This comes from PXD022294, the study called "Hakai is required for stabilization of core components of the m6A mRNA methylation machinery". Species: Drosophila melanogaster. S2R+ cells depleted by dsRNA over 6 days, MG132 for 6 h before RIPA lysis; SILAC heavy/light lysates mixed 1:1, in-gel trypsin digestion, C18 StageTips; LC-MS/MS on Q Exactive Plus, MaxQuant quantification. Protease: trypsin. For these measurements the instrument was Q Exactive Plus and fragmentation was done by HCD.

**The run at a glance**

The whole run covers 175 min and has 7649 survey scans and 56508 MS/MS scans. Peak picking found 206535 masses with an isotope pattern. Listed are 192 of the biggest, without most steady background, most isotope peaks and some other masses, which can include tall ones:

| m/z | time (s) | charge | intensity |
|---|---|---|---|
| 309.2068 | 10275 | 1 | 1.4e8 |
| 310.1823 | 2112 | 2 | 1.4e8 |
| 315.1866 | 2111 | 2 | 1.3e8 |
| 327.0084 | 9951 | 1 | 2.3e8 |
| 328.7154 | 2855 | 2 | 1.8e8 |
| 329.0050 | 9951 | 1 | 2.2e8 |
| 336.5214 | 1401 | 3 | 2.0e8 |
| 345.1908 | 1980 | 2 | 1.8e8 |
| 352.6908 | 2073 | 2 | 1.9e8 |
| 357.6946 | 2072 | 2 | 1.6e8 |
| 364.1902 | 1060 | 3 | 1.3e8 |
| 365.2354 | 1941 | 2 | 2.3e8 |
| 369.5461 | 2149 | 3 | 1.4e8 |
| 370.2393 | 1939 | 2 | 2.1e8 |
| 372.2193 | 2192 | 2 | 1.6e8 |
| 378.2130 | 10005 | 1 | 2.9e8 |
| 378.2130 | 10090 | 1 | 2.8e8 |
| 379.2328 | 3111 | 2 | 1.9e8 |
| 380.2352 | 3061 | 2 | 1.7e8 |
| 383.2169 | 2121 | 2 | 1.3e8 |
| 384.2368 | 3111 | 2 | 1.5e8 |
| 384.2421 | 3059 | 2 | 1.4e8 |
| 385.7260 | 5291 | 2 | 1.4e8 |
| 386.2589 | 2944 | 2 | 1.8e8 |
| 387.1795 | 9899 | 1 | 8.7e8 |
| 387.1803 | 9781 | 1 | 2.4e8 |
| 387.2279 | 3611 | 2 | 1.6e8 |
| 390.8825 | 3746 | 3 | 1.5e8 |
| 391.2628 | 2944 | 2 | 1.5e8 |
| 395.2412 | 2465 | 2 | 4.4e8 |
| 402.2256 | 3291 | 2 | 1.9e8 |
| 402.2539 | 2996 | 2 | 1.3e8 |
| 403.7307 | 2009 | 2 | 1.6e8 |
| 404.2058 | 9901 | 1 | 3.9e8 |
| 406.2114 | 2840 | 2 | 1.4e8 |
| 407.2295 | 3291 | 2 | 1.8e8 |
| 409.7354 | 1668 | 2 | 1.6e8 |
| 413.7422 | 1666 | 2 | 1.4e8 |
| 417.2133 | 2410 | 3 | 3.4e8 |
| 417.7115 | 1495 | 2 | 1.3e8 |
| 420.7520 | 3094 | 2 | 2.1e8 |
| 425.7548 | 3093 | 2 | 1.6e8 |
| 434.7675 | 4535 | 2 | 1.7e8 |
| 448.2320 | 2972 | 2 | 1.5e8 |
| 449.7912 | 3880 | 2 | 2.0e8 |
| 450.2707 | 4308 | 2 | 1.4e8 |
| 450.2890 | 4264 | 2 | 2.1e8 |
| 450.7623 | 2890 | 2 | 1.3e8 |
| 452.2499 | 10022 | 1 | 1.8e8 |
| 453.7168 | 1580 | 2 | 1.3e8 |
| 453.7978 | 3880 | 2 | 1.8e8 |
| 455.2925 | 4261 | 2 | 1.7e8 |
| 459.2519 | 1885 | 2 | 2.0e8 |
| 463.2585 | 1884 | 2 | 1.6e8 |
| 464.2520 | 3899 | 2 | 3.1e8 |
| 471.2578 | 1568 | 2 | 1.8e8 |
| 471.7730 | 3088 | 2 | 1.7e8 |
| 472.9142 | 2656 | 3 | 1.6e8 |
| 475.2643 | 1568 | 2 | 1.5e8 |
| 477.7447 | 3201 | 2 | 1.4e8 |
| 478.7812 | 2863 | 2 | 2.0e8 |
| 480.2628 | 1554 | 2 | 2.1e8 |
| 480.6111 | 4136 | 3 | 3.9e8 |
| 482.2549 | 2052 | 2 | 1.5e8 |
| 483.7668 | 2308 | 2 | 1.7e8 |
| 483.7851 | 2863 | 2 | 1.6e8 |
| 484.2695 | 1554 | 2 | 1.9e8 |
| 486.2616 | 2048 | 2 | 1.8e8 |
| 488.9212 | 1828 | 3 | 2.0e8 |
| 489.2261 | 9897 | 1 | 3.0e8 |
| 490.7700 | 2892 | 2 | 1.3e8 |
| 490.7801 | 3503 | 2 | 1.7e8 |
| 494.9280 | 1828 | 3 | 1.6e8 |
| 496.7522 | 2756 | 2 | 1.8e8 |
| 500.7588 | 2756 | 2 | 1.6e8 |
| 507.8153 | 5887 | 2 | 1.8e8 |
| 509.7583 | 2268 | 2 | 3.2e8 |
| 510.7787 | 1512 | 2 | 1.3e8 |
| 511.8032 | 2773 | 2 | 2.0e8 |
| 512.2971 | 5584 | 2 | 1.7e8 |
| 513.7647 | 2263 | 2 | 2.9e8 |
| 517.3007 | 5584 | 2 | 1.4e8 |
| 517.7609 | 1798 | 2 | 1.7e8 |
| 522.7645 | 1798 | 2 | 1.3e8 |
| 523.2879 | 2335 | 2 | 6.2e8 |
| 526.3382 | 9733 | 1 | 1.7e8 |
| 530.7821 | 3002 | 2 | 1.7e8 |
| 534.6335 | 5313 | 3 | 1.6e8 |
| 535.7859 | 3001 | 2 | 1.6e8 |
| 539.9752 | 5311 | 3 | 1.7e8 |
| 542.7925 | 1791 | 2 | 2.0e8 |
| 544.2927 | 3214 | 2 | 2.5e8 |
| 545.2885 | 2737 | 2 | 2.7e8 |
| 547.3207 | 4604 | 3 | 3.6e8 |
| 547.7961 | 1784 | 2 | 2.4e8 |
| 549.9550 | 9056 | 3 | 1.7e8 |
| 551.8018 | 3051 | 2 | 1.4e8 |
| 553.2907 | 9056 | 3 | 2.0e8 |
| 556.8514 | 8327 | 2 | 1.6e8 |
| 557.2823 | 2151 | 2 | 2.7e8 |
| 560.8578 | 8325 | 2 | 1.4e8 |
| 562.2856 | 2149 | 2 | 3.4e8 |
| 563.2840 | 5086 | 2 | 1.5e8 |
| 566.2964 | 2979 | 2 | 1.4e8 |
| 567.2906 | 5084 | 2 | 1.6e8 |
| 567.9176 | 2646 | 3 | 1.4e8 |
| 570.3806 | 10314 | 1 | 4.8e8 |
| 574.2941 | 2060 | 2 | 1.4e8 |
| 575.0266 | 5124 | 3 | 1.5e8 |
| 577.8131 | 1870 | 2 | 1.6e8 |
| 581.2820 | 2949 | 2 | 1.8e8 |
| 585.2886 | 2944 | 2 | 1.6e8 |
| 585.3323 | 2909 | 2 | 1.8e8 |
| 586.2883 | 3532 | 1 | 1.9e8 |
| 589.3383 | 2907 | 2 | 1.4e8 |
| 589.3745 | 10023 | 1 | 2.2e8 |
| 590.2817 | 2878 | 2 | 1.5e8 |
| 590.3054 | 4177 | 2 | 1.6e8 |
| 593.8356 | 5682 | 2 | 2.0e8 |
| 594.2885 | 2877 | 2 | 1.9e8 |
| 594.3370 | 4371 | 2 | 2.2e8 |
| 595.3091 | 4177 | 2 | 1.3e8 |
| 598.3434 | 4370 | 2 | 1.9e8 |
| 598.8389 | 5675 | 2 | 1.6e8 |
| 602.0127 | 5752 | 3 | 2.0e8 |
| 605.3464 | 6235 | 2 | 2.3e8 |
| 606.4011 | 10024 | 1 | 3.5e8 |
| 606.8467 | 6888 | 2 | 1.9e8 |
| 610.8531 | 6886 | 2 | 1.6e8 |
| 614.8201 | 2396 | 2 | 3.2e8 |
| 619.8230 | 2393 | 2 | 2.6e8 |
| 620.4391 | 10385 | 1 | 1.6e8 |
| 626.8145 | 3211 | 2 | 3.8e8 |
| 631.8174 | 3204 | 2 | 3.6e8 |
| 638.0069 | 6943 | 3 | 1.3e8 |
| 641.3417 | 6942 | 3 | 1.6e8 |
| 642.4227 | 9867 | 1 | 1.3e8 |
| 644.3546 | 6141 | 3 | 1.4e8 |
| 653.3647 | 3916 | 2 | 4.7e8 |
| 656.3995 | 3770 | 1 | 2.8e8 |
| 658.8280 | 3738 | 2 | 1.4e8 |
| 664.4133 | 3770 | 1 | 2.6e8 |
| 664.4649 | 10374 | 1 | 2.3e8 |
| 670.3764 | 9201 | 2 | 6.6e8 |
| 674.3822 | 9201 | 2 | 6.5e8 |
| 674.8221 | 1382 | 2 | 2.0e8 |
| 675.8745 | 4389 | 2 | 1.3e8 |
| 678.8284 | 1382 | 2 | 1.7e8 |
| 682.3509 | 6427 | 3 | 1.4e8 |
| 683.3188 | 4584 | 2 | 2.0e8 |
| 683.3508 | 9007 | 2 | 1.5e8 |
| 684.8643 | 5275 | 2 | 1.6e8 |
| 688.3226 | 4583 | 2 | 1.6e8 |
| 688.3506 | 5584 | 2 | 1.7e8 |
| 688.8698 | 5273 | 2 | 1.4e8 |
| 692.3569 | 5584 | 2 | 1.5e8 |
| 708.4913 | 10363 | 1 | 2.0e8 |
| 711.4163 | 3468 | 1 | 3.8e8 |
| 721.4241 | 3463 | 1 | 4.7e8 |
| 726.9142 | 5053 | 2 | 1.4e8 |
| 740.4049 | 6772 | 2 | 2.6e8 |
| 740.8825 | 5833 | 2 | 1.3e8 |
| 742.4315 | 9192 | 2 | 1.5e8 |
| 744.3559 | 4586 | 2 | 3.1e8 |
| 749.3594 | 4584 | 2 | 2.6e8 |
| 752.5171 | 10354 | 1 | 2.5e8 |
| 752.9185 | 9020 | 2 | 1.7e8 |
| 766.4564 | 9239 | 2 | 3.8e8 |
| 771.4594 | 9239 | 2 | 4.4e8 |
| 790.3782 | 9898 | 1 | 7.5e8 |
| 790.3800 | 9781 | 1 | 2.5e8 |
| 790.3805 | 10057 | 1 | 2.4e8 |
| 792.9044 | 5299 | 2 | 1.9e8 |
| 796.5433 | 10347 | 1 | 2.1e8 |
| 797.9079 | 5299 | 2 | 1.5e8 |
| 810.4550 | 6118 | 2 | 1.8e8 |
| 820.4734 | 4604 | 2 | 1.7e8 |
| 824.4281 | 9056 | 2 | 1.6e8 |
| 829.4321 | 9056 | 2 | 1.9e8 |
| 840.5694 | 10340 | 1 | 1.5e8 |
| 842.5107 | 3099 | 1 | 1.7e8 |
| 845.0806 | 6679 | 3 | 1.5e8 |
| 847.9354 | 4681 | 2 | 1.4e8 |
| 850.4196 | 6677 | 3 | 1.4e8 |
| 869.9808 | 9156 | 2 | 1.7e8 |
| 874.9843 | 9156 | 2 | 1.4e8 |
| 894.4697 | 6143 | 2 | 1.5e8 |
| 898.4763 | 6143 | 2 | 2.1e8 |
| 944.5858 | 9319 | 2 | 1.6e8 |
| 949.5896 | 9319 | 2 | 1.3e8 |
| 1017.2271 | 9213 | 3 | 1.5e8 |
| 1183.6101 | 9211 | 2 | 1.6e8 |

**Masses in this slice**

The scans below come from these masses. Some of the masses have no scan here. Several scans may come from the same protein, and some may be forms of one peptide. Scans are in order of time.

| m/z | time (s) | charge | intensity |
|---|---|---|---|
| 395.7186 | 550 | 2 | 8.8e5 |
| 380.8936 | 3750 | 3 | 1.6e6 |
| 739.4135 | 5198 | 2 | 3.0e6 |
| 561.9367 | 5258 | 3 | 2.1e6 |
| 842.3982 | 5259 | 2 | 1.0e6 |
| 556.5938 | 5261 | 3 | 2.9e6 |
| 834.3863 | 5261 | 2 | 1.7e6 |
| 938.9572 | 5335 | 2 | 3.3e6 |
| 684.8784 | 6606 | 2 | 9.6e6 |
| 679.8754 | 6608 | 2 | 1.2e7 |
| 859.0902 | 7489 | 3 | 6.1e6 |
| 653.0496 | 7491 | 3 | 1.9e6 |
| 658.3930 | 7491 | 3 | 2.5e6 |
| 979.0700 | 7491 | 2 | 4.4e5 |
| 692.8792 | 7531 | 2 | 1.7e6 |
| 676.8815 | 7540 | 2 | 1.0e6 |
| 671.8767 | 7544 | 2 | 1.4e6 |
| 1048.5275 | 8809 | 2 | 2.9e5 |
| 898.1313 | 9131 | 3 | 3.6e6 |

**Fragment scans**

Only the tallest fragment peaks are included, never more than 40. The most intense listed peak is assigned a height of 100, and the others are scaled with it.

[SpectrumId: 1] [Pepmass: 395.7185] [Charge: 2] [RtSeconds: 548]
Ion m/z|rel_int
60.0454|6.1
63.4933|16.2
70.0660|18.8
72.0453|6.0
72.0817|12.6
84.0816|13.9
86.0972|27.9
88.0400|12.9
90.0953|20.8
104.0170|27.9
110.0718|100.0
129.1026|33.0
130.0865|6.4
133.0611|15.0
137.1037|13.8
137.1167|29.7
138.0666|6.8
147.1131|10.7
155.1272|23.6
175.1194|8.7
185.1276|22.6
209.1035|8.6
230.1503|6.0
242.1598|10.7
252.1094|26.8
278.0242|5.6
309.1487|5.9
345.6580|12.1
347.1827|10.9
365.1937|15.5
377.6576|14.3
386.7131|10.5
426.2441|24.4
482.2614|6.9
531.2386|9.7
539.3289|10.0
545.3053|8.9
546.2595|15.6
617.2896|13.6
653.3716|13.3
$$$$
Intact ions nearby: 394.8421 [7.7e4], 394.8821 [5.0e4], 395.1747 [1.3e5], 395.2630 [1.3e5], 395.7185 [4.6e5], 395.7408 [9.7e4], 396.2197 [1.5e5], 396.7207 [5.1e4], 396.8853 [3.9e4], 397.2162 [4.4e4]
Assignment: HNLPSSK(+8.01), probability 99%
Protein: WD repeat-containing protein 55 homolog (CG14722, Q8T088)
Ions assigned: [(60.0454, "immonium S"), (70.0660, "immonium P"), (86.0972, "immonium L/I"), (110.0718, "immonium H"), (137.1167, "y1-H2O"), (155.1272, "y1"), (242.1598, "y2"), (252.1094, "b2"), (347.1827, "b3-H2O"), (365.1937, "b3"), (386.7131, "precursor-H2O++"), (426.2441, "y4"), (539.3289, "y5"), (653.3716, "y6")]

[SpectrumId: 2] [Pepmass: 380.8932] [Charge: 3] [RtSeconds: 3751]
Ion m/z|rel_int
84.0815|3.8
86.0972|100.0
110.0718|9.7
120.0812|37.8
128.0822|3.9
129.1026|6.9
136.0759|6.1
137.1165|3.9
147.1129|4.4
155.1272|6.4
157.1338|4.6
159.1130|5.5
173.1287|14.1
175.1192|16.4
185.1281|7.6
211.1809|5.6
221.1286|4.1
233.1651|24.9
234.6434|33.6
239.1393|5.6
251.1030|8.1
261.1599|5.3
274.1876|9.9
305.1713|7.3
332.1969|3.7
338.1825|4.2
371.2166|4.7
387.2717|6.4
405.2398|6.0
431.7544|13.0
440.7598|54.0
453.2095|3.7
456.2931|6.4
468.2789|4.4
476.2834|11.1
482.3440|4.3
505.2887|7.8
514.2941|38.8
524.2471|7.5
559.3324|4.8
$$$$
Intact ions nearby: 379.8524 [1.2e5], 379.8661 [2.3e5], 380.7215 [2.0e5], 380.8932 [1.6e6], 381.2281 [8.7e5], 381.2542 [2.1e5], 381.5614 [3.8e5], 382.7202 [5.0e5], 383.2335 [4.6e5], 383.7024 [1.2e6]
Assignment: LFALLDHRR, probability 99%
Protein: Lysophosphatidylcholine acyltransferase (LPCAT, Q0KHU5)
Ions assigned: [(86.0972, "immonium L/I"), (110.0718, "immonium H"), (120.0812, "immonium F"), (157.1338, "internal AL-CO"), (175.1192, "y1"), (185.1281, "internal AL"), (233.1651, "a2"), (234.6434, "y3++"), (261.1599, "b2"), (332.1969, "b3"), (405.2398, "y6++"), (431.7544, "y7-H2O++"), (440.7598, "y7++"), (468.2789, "y3"), (505.2887, "y8-H2O++"), (514.2941, "y8++")]

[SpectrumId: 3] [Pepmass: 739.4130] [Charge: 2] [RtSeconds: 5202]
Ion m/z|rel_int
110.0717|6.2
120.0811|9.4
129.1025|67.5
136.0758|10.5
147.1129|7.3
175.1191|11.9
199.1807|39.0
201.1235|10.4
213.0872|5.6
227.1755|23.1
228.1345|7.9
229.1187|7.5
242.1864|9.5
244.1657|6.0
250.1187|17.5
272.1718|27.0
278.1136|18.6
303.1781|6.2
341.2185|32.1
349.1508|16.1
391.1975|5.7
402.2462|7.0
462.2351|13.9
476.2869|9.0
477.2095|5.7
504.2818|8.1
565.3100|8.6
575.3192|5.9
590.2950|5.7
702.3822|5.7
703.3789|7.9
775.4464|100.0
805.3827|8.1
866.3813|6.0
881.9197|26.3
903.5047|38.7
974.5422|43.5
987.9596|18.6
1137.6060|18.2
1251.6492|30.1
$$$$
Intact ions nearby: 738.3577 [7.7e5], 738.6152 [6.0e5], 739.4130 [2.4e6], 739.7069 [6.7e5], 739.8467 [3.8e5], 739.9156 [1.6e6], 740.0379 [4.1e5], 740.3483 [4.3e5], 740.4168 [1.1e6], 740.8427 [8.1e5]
Assignment: IINYAQPIYVQR, probability 99%
Protein: Lysophosphatidylcholine acyltransferase (LPCAT, Q0KHU5)
Ions assigned: [(136.0758, "immonium Y"), (175.1191, "y1"), (199.1807, "a2"), (227.1755, "b2"), (228.1345, "internal IN"), (250.1187, "internal NY-CO"), (278.1136, "internal NY"), (303.1781, "y2"), (341.2185, "b3"), (349.1508, "internal NYA"), (391.1975, "internal INY"), (402.2462, "y3"), (462.2351, "internal INYA"), (476.2869, "a4"), (477.2095, "internal NYAQ"), (504.2818, "b4"), (565.3100, "y4"), (575.3192, "b5"), (703.3789, "b6"), (775.4464, "y6"), (903.5047, "y7"), (974.5422, "y8"), (1137.6060, "y9"), (1251.6492, "y10")]

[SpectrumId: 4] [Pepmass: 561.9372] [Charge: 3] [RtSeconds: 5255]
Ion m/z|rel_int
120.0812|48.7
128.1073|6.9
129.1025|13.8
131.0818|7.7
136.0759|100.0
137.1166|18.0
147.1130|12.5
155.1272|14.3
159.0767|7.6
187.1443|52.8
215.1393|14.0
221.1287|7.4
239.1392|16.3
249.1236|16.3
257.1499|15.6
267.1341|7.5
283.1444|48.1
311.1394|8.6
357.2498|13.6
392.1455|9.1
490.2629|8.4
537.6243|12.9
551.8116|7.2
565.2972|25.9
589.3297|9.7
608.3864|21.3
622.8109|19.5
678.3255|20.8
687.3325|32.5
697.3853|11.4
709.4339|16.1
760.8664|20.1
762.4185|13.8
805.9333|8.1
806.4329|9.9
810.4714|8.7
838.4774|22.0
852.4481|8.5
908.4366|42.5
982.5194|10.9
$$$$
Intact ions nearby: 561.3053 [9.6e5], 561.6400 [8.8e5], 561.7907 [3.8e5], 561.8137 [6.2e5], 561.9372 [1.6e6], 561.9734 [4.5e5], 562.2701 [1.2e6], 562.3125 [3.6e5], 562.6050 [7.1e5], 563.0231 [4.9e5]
Assignment: YFEDFGDIK(+8.01)YNEK(+8.01), probability 99%
Protein: WD repeat-containing protein 55 homolog (CG14722, Q8T088)
Ions assigned: [(120.0812, "immonium F"), (136.0759, "immonium Y"), (137.1166, "y1-H2O"), (155.1272, "y1"), (283.1444, "a2"), (311.1394, "b2"), (392.1455, "internal FED"), (565.2972, "y9++"), (622.8109, "y10++"), (678.3255, "y11-H2O++"), (687.3325, "y11++"), (697.3853, "y5"), (760.8664, "y12++"), (810.4714, "y6"), (982.5194, "y8")]

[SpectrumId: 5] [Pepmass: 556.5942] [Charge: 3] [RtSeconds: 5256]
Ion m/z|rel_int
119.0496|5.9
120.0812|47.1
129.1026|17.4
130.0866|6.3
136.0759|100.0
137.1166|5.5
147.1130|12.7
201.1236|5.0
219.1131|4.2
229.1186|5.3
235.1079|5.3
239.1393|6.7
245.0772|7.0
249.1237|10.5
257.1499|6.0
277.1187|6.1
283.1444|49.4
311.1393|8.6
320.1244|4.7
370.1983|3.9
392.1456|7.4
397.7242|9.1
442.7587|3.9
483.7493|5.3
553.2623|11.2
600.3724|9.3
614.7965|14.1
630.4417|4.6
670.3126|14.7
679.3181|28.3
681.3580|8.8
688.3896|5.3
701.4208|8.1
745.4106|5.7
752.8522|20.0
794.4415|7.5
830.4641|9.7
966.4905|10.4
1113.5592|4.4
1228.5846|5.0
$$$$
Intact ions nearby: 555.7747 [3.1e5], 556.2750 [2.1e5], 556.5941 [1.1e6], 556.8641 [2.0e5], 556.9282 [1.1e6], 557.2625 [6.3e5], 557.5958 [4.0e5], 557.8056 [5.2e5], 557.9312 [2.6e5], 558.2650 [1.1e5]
Against scan 4, the neutral mass is about 16.03 Da lighter. Recurring here: that scan's b2. Moved by the same mass, divided by the ion's charge: scan 4's y5 to 681.3580, y6 to 794.4415, y8 to 966.4905, y10++ to 614.7965, y11++ to 679.3181.
Assignment: YFEDFGDIKYNEK, probability 99%
Protein: WD repeat-containing protein 55 homolog (CG14722, Q8T088)
Ions assigned: [(120.0812, "immonium F"), (129.1026, "y1-H2O"), (130.0866, "y1-NH3"), (136.0759, "immonium Y"), (147.1130, "y1"), (201.1236, "internal DI-CO"), (229.1186, "internal DI"), (245.0772, "internal ED"), (249.1237, "internal FE-CO"), (277.1187, "internal FE"), (283.1444, "a2"), (311.1393, "b2"), (320.1244, "internal DFG"), (392.1456, "internal FED"), (397.7242, "y6++"), (483.7493, "y8++"), (553.2623, "y4"), (614.7965, "y10++"), (670.3126, "y11-H2O++"), (679.3181, "y11++"), (681.3580, "y5"), (752.8522, "y12++"), (794.4415, "y6"), (966.4905, "y8"), (1113.5592, "y9"), (1228.5846, "y10")]

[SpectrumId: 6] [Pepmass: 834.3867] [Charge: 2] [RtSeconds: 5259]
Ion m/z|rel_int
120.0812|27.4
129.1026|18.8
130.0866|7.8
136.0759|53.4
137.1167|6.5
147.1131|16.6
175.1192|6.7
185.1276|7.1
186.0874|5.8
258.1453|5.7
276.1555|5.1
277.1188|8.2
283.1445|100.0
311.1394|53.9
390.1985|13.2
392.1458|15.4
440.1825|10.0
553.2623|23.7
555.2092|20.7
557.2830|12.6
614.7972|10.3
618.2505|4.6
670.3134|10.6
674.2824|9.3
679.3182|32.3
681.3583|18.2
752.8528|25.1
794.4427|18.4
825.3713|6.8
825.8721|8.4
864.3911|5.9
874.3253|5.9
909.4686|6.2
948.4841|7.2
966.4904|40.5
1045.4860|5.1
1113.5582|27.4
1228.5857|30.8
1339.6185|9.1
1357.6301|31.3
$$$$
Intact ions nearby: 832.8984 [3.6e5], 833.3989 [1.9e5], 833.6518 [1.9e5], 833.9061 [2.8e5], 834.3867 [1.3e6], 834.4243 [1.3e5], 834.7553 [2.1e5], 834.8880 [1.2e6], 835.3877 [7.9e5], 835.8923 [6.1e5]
Same neutral mass as scan 5, at another charge and at about the same time. Recurring here: scan 5's y5, y6, y8, y9, y10, y10++, y11++ and y12++.
Assignment: YFEDFGDIKYNEK, probability 99%
Protein: WD repeat-containing protein 55 homolog (CG14722, Q8T088)
Ions assigned: [(120.0812, "immonium F"), (129.1026, "y1-H2O"), (130.0866, "y1-NH3"), (136.0759, "immonium Y"), (147.1131, "y1"), (258.1453, "y2-H2O"), (276.1555, "y2"), (277.1188, "internal FE"), (283.1445, "a2"), (311.1394, "b2"), (390.1985, "y3"), (392.1458, "internal FED"), (440.1825, "b3"), (553.2623, "y4"), (555.2092, "b4"), (557.2830, "y9++"), (614.7972, "y10++"), (670.3134, "y11-H2O++"), (679.3182, "y11++"), (681.3583, "y5"), (752.8528, "y12++"), (794.4427, "y6"), (825.3713, "precursor-H2O++"), (825.8721, "precursor-NH3++"), (874.3253, "b7"), (909.4686, "y7"), (948.4841, "y8-H2O"), (966.4904, "y8"), (1113.5582, "y9"), (1228.5857, "y10"), (1339.6185, "y11-H2O"), (1357.6301, "y11")]

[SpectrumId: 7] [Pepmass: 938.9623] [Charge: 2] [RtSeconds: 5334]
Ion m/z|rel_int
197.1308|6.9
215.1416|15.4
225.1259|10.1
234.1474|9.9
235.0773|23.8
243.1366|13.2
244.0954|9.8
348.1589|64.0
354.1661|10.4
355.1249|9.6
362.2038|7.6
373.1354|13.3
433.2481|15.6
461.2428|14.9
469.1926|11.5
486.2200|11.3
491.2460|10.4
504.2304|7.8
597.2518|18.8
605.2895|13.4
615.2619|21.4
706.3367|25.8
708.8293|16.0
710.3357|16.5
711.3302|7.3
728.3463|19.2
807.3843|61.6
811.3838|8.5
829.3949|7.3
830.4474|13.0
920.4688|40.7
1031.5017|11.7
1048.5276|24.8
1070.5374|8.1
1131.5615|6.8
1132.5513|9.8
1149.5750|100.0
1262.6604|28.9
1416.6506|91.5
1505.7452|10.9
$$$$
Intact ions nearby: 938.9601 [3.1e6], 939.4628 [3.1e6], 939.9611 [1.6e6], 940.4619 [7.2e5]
Assignment: ELEDQITQLTTNEQSK, probability 99%
Protein: WD repeat-containing protein 55 homolog (CG14722, Q8T088)
Ions assigned: [(215.1416, "a2"), (225.1259, "b2-H2O"), (234.1474, "y2"), (243.1366, "b2"), (244.0954, "internal DQ"), (354.1661, "b3-H2O"), (355.1249, "internal EDQ-H2O"), (362.2038, "y3"), (373.1354, "internal EDQ"), (469.1926, "b4-H2O"), (486.2200, "internal LEDQ"), (491.2460, "y4"), (597.2518, "b5-H2O"), (605.2895, "y5"), (615.2619, "b5"), (706.3367, "y6"), (710.3357, "b6-H2O"), (728.3463, "b6"), (807.3843, "y7"), (811.3838, "b7-H2O"), (829.3949, "b7"), (920.4688, "y8"), (1031.5017, "y9-NH3"), (1048.5276, "y9"), (1070.5374, "b9"), (1131.5615, "y10-H2O"), (1132.5513, "y10-NH3"), (1149.5750, "y10"), (1262.6604, "y11"), (1505.7452, "y13")]

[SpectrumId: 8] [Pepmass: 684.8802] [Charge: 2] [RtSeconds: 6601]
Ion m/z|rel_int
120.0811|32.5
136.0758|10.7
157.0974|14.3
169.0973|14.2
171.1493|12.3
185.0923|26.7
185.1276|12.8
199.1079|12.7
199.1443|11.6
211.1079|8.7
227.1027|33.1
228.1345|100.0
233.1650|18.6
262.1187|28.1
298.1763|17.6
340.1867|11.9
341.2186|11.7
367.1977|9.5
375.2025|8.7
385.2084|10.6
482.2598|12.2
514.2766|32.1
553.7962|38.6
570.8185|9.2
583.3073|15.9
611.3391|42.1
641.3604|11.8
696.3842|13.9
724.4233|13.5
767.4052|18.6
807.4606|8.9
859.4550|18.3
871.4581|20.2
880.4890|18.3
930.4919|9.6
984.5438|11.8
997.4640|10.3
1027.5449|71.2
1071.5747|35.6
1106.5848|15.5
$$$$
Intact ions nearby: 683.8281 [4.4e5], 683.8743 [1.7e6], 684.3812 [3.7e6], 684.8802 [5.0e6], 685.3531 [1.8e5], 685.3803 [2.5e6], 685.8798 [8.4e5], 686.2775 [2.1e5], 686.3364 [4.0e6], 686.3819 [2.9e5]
Assignment: SPISLM(+15.99)IPITDR(+10.01), probability 99%
Protein: WD repeat-containing protein 55 homolog (CG14722, Q8T088)
Ions assigned: [(157.0974, "a2"), (185.0923, "b2"), (185.1276, "y1"), (298.1763, "b3"), (367.1977, "b4-H2O"), (385.2084, "b4"), (611.3391, "y5"), (641.3604, "y11++"), (724.4233, "y6"), (807.4606, "y7-CH4SO"), (871.4581, "y7"), (984.5438, "y8"), (1071.5747, "y9")]

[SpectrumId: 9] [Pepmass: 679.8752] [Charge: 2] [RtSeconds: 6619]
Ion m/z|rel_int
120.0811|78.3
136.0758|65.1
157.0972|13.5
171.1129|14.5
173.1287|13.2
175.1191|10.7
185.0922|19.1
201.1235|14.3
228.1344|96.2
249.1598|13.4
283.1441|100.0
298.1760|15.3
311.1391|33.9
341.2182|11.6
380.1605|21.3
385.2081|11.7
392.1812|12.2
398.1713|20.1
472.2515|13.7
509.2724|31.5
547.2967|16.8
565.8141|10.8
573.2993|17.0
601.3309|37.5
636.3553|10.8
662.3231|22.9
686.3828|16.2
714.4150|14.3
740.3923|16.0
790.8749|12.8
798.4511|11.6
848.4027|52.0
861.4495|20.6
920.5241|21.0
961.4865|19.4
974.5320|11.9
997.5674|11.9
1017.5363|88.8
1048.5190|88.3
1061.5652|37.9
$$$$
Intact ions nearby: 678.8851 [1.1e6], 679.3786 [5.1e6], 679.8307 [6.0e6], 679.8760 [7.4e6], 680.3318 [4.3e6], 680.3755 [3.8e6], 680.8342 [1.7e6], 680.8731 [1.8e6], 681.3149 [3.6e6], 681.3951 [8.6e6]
Against scan 8, the neutral mass is about 10.01 Da lighter. Shared peaks include that scan's b2, b3 and b4. Shifted by that mass: scan 8's y1 to 175.1191, y5 to 601.3309, y6 to 714.4150, y7 to 861.4495, y8 to 974.5320.
Assignment: SPISLM(+15.99)IPITDR, probability 99%
Protein: WD repeat-containing protein 55 homolog (CG14722, Q8T088)
Ions assigned: [(157.0972, "a2"), (175.1191, "y1"), (185.0922, "b2"), (298.1760, "b3"), (385.2081, "b4"), (601.3309, "y5"), (636.3553, "y11++"), (714.4150, "y6"), (861.4495, "y7"), (974.5320, "y8"), (997.5674, "y9-CH4SO"), (1061.5652, "y9")]
Further peaks fit a co-eluting peptide: LNLPAYLTPEAR/2 at m/z 679.38, with b2 228.1344, b3 341.2182, y4 472.2515, y5 573.2993, y6 686.3828, y9 1017.5363

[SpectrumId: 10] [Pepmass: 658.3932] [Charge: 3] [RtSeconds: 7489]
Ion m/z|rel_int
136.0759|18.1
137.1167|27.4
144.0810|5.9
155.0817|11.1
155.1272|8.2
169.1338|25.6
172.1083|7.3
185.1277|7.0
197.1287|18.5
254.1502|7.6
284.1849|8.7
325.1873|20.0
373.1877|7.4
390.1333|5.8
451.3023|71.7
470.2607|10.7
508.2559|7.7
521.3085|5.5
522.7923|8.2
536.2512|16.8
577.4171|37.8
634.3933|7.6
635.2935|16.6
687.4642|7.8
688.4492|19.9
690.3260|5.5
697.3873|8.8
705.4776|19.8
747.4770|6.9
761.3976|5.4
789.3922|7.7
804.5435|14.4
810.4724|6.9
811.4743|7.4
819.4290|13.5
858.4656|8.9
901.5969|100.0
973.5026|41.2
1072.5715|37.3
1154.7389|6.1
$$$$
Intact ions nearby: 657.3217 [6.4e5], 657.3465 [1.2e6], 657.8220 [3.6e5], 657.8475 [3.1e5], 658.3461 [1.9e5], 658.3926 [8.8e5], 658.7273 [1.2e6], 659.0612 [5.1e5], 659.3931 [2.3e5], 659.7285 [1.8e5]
Assignment: FK(+8.01)PGAFYPGVPVQPVLLK(+8.01), probability 90%
Protein: Lysophosphatidylcholine acyltransferase (LPCAT, Q0KHU5)
Ions assigned: [(136.0759, "immonium Y"), (137.1167, "y1-H2O"), (155.0817, "internal PG"), (155.1272, "y1"), (169.1338, "internal VP-CO"), (197.1287, "internal VP"), (254.1502, "internal PGV"), (284.1849, "b2"), (325.1873, "internal PVQ"), (373.1877, "internal PGAF"), (451.3023, "y8++"), (521.3085, "internal PVQPV"), (536.2512, "internal PGAFY"), (577.4171, "y5"), (634.3933, "internal PVQPVL"), (688.4492, "y6-NH3"), (705.4776, "y6"), (804.5435, "y7"), (819.4290, "b7"), (901.5969, "y8"), (973.5026, "b9"), (1072.5715, "b10"), (1154.7389, "y11")]

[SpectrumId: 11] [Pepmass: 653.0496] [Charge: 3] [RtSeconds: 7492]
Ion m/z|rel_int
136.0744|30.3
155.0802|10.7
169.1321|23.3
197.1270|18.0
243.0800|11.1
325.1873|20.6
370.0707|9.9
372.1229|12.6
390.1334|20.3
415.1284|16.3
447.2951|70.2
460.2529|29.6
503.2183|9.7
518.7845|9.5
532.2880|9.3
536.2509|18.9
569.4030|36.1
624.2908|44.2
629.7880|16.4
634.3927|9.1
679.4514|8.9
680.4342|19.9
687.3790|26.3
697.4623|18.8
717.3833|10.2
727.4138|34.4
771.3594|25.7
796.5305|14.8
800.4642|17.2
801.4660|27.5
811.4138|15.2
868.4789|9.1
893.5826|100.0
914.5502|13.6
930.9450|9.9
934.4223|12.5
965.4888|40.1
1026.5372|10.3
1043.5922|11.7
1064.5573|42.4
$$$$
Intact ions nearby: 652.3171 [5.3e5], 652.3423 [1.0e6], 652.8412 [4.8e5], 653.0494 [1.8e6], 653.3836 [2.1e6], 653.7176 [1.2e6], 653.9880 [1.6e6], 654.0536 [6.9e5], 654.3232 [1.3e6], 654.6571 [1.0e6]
Assignment: FKPGAFYPGVPVQPVLLK, probability 90%
Protein: Lysophosphatidylcholine acyltransferase (LPCAT, Q0KHU5)
Ions assigned: [(136.0744, "immonium Y"), (155.0802, "internal PG"), (169.1321, "internal VP-CO"), (197.1270, "internal VP"), (325.1873, "internal PVQ"), (447.2951, "y8++"), (536.2509, "internal PGAFY"), (569.4030, "y5"), (634.3927, "internal PVQPVL"), (680.4342, "y6-NH3"), (697.4623, "y6"), (796.5305, "y7"), (811.4138, "b7"), (893.5826, "y8"), (965.4888, "b9"), (1064.5573, "b10")]

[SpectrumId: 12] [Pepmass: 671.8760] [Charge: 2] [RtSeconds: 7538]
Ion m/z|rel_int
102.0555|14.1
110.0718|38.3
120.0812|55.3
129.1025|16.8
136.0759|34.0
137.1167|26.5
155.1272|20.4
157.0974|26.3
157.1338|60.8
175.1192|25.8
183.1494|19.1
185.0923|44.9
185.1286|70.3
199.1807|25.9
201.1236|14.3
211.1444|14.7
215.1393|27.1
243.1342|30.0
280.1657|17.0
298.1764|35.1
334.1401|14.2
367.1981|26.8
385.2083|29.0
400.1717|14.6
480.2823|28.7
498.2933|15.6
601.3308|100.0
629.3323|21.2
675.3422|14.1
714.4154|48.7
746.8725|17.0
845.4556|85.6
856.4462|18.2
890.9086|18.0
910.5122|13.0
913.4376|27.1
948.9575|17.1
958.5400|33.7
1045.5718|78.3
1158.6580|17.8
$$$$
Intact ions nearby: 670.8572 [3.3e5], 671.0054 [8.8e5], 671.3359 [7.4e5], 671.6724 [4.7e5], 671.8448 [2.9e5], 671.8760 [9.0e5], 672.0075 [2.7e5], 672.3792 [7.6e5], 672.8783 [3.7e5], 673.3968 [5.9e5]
Against scan 9, the neutral mass is about 16.00 Da lighter. The peaks in common include scan 9's b2, b3, b4, y1, y5 and y6. Moved by the same mass: that scan's y7 to 845.4556, y8 to 958.5400, y9 to 1045.5718.
Assignment: SPISLMIPITDR, probability 99%
Protein: WD repeat-containing protein 55 homolog (CG14722, Q8T088)
Ions assigned: [(157.0974, "a2"), (175.1192, "y1"), (183.1494, "internal PI-CO"), (185.0923, "b2"), (201.1236, "internal IS"), (211.1444, "internal PI"), (215.1393, "internal IT"), (280.1657, "b3-H2O"), (298.1764, "b3"), (367.1981, "b4-H2O"), (385.2083, "b4"), (480.2823, "b5-H2O"), (498.2933, "b5"), (601.3308, "y5"), (629.3323, "b6"), (714.4154, "y6"), (845.4556, "y7"), (958.5400, "y8"), (1045.5718, "y9"), (1158.6580, "y10")]

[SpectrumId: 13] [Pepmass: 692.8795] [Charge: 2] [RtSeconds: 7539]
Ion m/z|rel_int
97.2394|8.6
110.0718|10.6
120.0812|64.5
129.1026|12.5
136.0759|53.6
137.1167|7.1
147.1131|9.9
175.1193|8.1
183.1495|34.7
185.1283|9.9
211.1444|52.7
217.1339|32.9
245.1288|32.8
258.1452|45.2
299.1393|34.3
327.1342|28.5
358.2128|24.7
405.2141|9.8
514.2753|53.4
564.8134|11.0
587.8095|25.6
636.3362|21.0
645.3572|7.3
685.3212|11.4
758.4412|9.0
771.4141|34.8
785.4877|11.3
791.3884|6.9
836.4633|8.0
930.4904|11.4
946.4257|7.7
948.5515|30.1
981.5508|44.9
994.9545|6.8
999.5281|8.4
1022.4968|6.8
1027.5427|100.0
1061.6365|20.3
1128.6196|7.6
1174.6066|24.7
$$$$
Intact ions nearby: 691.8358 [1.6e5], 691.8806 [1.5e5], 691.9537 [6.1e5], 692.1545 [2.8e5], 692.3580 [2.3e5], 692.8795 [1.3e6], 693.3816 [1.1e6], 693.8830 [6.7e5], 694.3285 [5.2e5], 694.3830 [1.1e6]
Assignment: IPFPGDIVEIER, probability 99%
Protein: Lysophosphatidylcholine acyltransferase (LPCAT, Q0KHU5)
Ions assigned: [(120.0812, "immonium F"), (175.1193, "y1"), (183.1495, "a2"), (211.1444, "b2"), (217.1339, "internal PF-CO"), (245.1288, "internal PF"), (358.2128, "b3"), (514.2753, "y9++"), (587.8095, "y10++"), (636.3362, "y11++"), (645.3572, "y5"), (758.4412, "y6"), (930.4904, "y8"), (1027.5427, "y9"), (1174.6066, "y10")]

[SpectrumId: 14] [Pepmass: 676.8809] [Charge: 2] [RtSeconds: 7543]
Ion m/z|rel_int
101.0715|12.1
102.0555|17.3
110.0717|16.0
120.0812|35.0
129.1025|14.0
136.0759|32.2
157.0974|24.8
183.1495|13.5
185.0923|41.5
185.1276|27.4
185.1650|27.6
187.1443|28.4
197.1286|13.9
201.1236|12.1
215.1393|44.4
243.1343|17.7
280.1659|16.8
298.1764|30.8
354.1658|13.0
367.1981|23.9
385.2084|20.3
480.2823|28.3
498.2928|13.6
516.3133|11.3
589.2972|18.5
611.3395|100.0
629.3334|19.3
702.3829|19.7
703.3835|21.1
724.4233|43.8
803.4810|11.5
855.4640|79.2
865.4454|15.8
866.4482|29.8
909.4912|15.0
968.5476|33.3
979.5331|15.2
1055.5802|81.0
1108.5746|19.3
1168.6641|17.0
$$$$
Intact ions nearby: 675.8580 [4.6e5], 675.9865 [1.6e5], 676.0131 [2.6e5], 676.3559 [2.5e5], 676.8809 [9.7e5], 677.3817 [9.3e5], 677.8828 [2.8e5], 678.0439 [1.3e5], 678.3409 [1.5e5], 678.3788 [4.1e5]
Compared with scan 12, the neutral mass is about 10.01 Da heavier. Shared peaks include that scan's b2, b3, b4, b5 and b6. Moved by the same mass: that scan's y1 to 185.1276, y5 to 611.3395, y6 to 724.4233, y7 to 855.4640, y8 to 968.5476.
Assignment: SPISLMIPITDR(+10.01), probability 99%
Protein: WD repeat-containing protein 55 homolog (CG14722, Q8T088)
Ions assigned: [(157.0974, "a2"), (185.0923, "b2"), (185.1276, "y1"), (187.1443, "internal IT-CO"), (197.1286, "internal IT-H2O"), (201.1236, "internal IS"), (215.1393, "internal IT"), (280.1659, "b3-H2O"), (298.1764, "b3"), (367.1981, "b4-H2O"), (385.2084, "b4"), (480.2823, "b5-H2O"), (498.2928, "b5"), (611.3395, "y5"), (629.3334, "b6"), (724.4233, "y6"), (855.4640, "y7"), (968.5476, "y8"), (1055.5802, "y9"), (1168.6641, "y10")]

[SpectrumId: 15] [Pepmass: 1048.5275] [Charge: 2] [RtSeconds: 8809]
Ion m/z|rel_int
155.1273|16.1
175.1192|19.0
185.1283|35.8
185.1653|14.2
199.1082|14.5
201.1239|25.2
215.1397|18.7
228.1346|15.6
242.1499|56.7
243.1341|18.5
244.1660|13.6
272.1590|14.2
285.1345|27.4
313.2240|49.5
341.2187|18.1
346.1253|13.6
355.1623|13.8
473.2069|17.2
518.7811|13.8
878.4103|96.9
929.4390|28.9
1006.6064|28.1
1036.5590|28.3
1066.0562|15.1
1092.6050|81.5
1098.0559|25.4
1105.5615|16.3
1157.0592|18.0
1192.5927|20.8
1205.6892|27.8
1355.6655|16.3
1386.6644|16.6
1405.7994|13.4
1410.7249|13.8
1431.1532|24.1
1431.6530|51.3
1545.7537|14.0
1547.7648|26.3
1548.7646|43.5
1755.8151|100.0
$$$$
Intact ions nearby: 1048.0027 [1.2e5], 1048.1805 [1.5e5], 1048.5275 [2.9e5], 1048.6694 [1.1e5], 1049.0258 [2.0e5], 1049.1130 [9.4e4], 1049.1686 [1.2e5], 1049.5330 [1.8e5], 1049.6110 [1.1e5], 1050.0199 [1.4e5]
Assignment: ALGVPTSDYSFEDVIVMSR(+10.01), probability 80% / other, probability 20%
Protein: Lysophosphatidylcholine acyltransferase (LPCAT, Q0KHU5), if the peptide is right
Ions assigned: [(185.1283, "b2"), (242.1499, "b3"), (272.1590, "y2"), (313.2240, "a4"), (341.2187, "b4"), (878.4103, "y15++"), (1105.5615, "y9"), (1192.5927, "y10"), (1355.6655, "y11"), (1755.8151, "y15")]

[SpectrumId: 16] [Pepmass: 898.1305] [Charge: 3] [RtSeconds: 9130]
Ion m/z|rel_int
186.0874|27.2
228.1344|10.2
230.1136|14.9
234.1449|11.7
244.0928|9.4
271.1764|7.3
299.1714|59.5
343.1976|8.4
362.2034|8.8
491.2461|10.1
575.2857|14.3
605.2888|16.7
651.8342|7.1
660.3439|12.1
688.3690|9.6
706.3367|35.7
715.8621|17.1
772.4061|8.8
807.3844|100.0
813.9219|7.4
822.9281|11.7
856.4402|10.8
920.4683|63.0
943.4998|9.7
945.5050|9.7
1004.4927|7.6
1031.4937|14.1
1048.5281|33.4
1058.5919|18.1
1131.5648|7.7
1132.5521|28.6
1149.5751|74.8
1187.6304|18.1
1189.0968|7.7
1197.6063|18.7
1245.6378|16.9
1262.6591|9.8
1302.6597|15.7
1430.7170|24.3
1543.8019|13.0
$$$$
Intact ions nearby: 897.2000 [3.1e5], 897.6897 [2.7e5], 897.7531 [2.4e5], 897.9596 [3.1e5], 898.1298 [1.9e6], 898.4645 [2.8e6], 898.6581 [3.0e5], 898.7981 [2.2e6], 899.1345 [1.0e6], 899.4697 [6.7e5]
Compared with scan 7, this peptide measures about 815.46 Da heavier. Shared peaks include that scan's y4, y5, y6, y7, y8, y9, y10 and y11. Shifted by that mass: that scan's b2 to 1058.5919 (b9 here), b5 to 1430.7170 (b12 here), b6 to 1543.8019 (b13 here).
Assignment: NAIFELKELEDQITQLTTNEQSK, probability 99%
Protein: WD repeat-containing protein 55 homolog (CG14722, Q8T088)
Ions assigned: [(186.0874, "b2"), (230.1136, "internal TQ"), (234.1449, "y2"), (244.0928, "internal DQ"), (271.1764, "a3"), (299.1714, "b3"), (343.1976, "internal QIT"), (362.2034, "y3"), (491.2461, "y4"), (575.2857, "b5"), (605.2888, "y5"), (651.8342, "b11++"), (688.3690, "b6"), (706.3367, "y6"), (715.8621, "b12++"), (772.4061, "b13++"), (807.3844, "y7"), (813.9219, "b14-H2O++"), (822.9281, "b14++"), (920.4683, "y8"), (943.4998, "b16++"), (945.5050, "b8"), (1031.4937, "y9-NH3"), (1048.5281, "y9"), (1058.5919, "b9"), (1131.5648, "y10-H2O"), (1132.5521, "y10-NH3"), (1149.5751, "y10"), (1187.6304, "b10"), (1189.0968, "y20-NH3++"), (1197.6063, "y20++"), (1245.6378, "y11-NH3"), (1262.6591, "y11"), (1302.6597, "b11"), (1430.7170, "b12"), (1543.8019, "b13")]

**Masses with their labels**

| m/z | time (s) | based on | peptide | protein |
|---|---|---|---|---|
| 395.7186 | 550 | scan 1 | HNLPSSK(+8.01) | CG14722 |
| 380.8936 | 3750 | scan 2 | LFALLDHRR | LPCAT |
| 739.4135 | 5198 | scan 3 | IINYAQPIYVQR | LPCAT |
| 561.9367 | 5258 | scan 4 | YFEDFGDIK(+8.01)YNEK(+8.01) | CG14722 |
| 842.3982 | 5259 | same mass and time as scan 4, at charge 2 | YFEDFGDIK(+8.01)YNEK(+8.01) | CG14722 |
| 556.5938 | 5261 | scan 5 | YFEDFGDIKYNEK | CG14722 |
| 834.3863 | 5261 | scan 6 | YFEDFGDIKYNEK | CG14722 |
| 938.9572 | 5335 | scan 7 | ELEDQITQLTTNEQSK | CG14722 |
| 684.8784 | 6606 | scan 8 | SPISLM(+15.99)IPITDR(+10.01) | CG14722 |
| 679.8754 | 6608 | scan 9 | SPISLM(+15.99)IPITDR | CG14722 |
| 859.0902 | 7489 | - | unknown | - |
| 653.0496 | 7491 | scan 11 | FKPGAFYPGVPVQPVLLK | LPCAT |
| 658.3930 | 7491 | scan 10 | FK(+8.01)PGAFYPGVPVQPVLLK(+8.01) | LPCAT |
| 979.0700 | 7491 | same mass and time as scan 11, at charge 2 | FKPGAFYPGVPVQPVLLK | LPCAT |
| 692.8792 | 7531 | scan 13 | IPFPGDIVEIER | LPCAT |
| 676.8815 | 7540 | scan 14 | SPISLMIPITDR(+10.01) | CG14722 |
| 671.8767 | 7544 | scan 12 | SPISLMIPITDR | CG14722 |
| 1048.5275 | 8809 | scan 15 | ALGVPTSDYSFEDVIVMSR(+10.01) (uncertain) | LPCAT, if the peptide is right |
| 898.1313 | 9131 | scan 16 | NAIFELKELEDQITQLTTNEQSK | CG14722 |

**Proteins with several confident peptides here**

- Scans 1, 4, 5, 6, 7, 8, 9, 12, 14 and 16: 5 peptides of WD repeat-containing protein 55 homolog (CG14722, Q8T088). These scans cover residues 275-297, 370-381, 441-453 and 462-468 of its 498 residues.
- Scans 2, 3, 10, 11 and 13: 4 peptides of Lysophosphatidylcholine acyltransferase (LPCAT, Q0KHU5). These scans cover residues 190-201, 244-261, 349-360 and 410-418 of its 533 residues. Scan 15 may belong here too.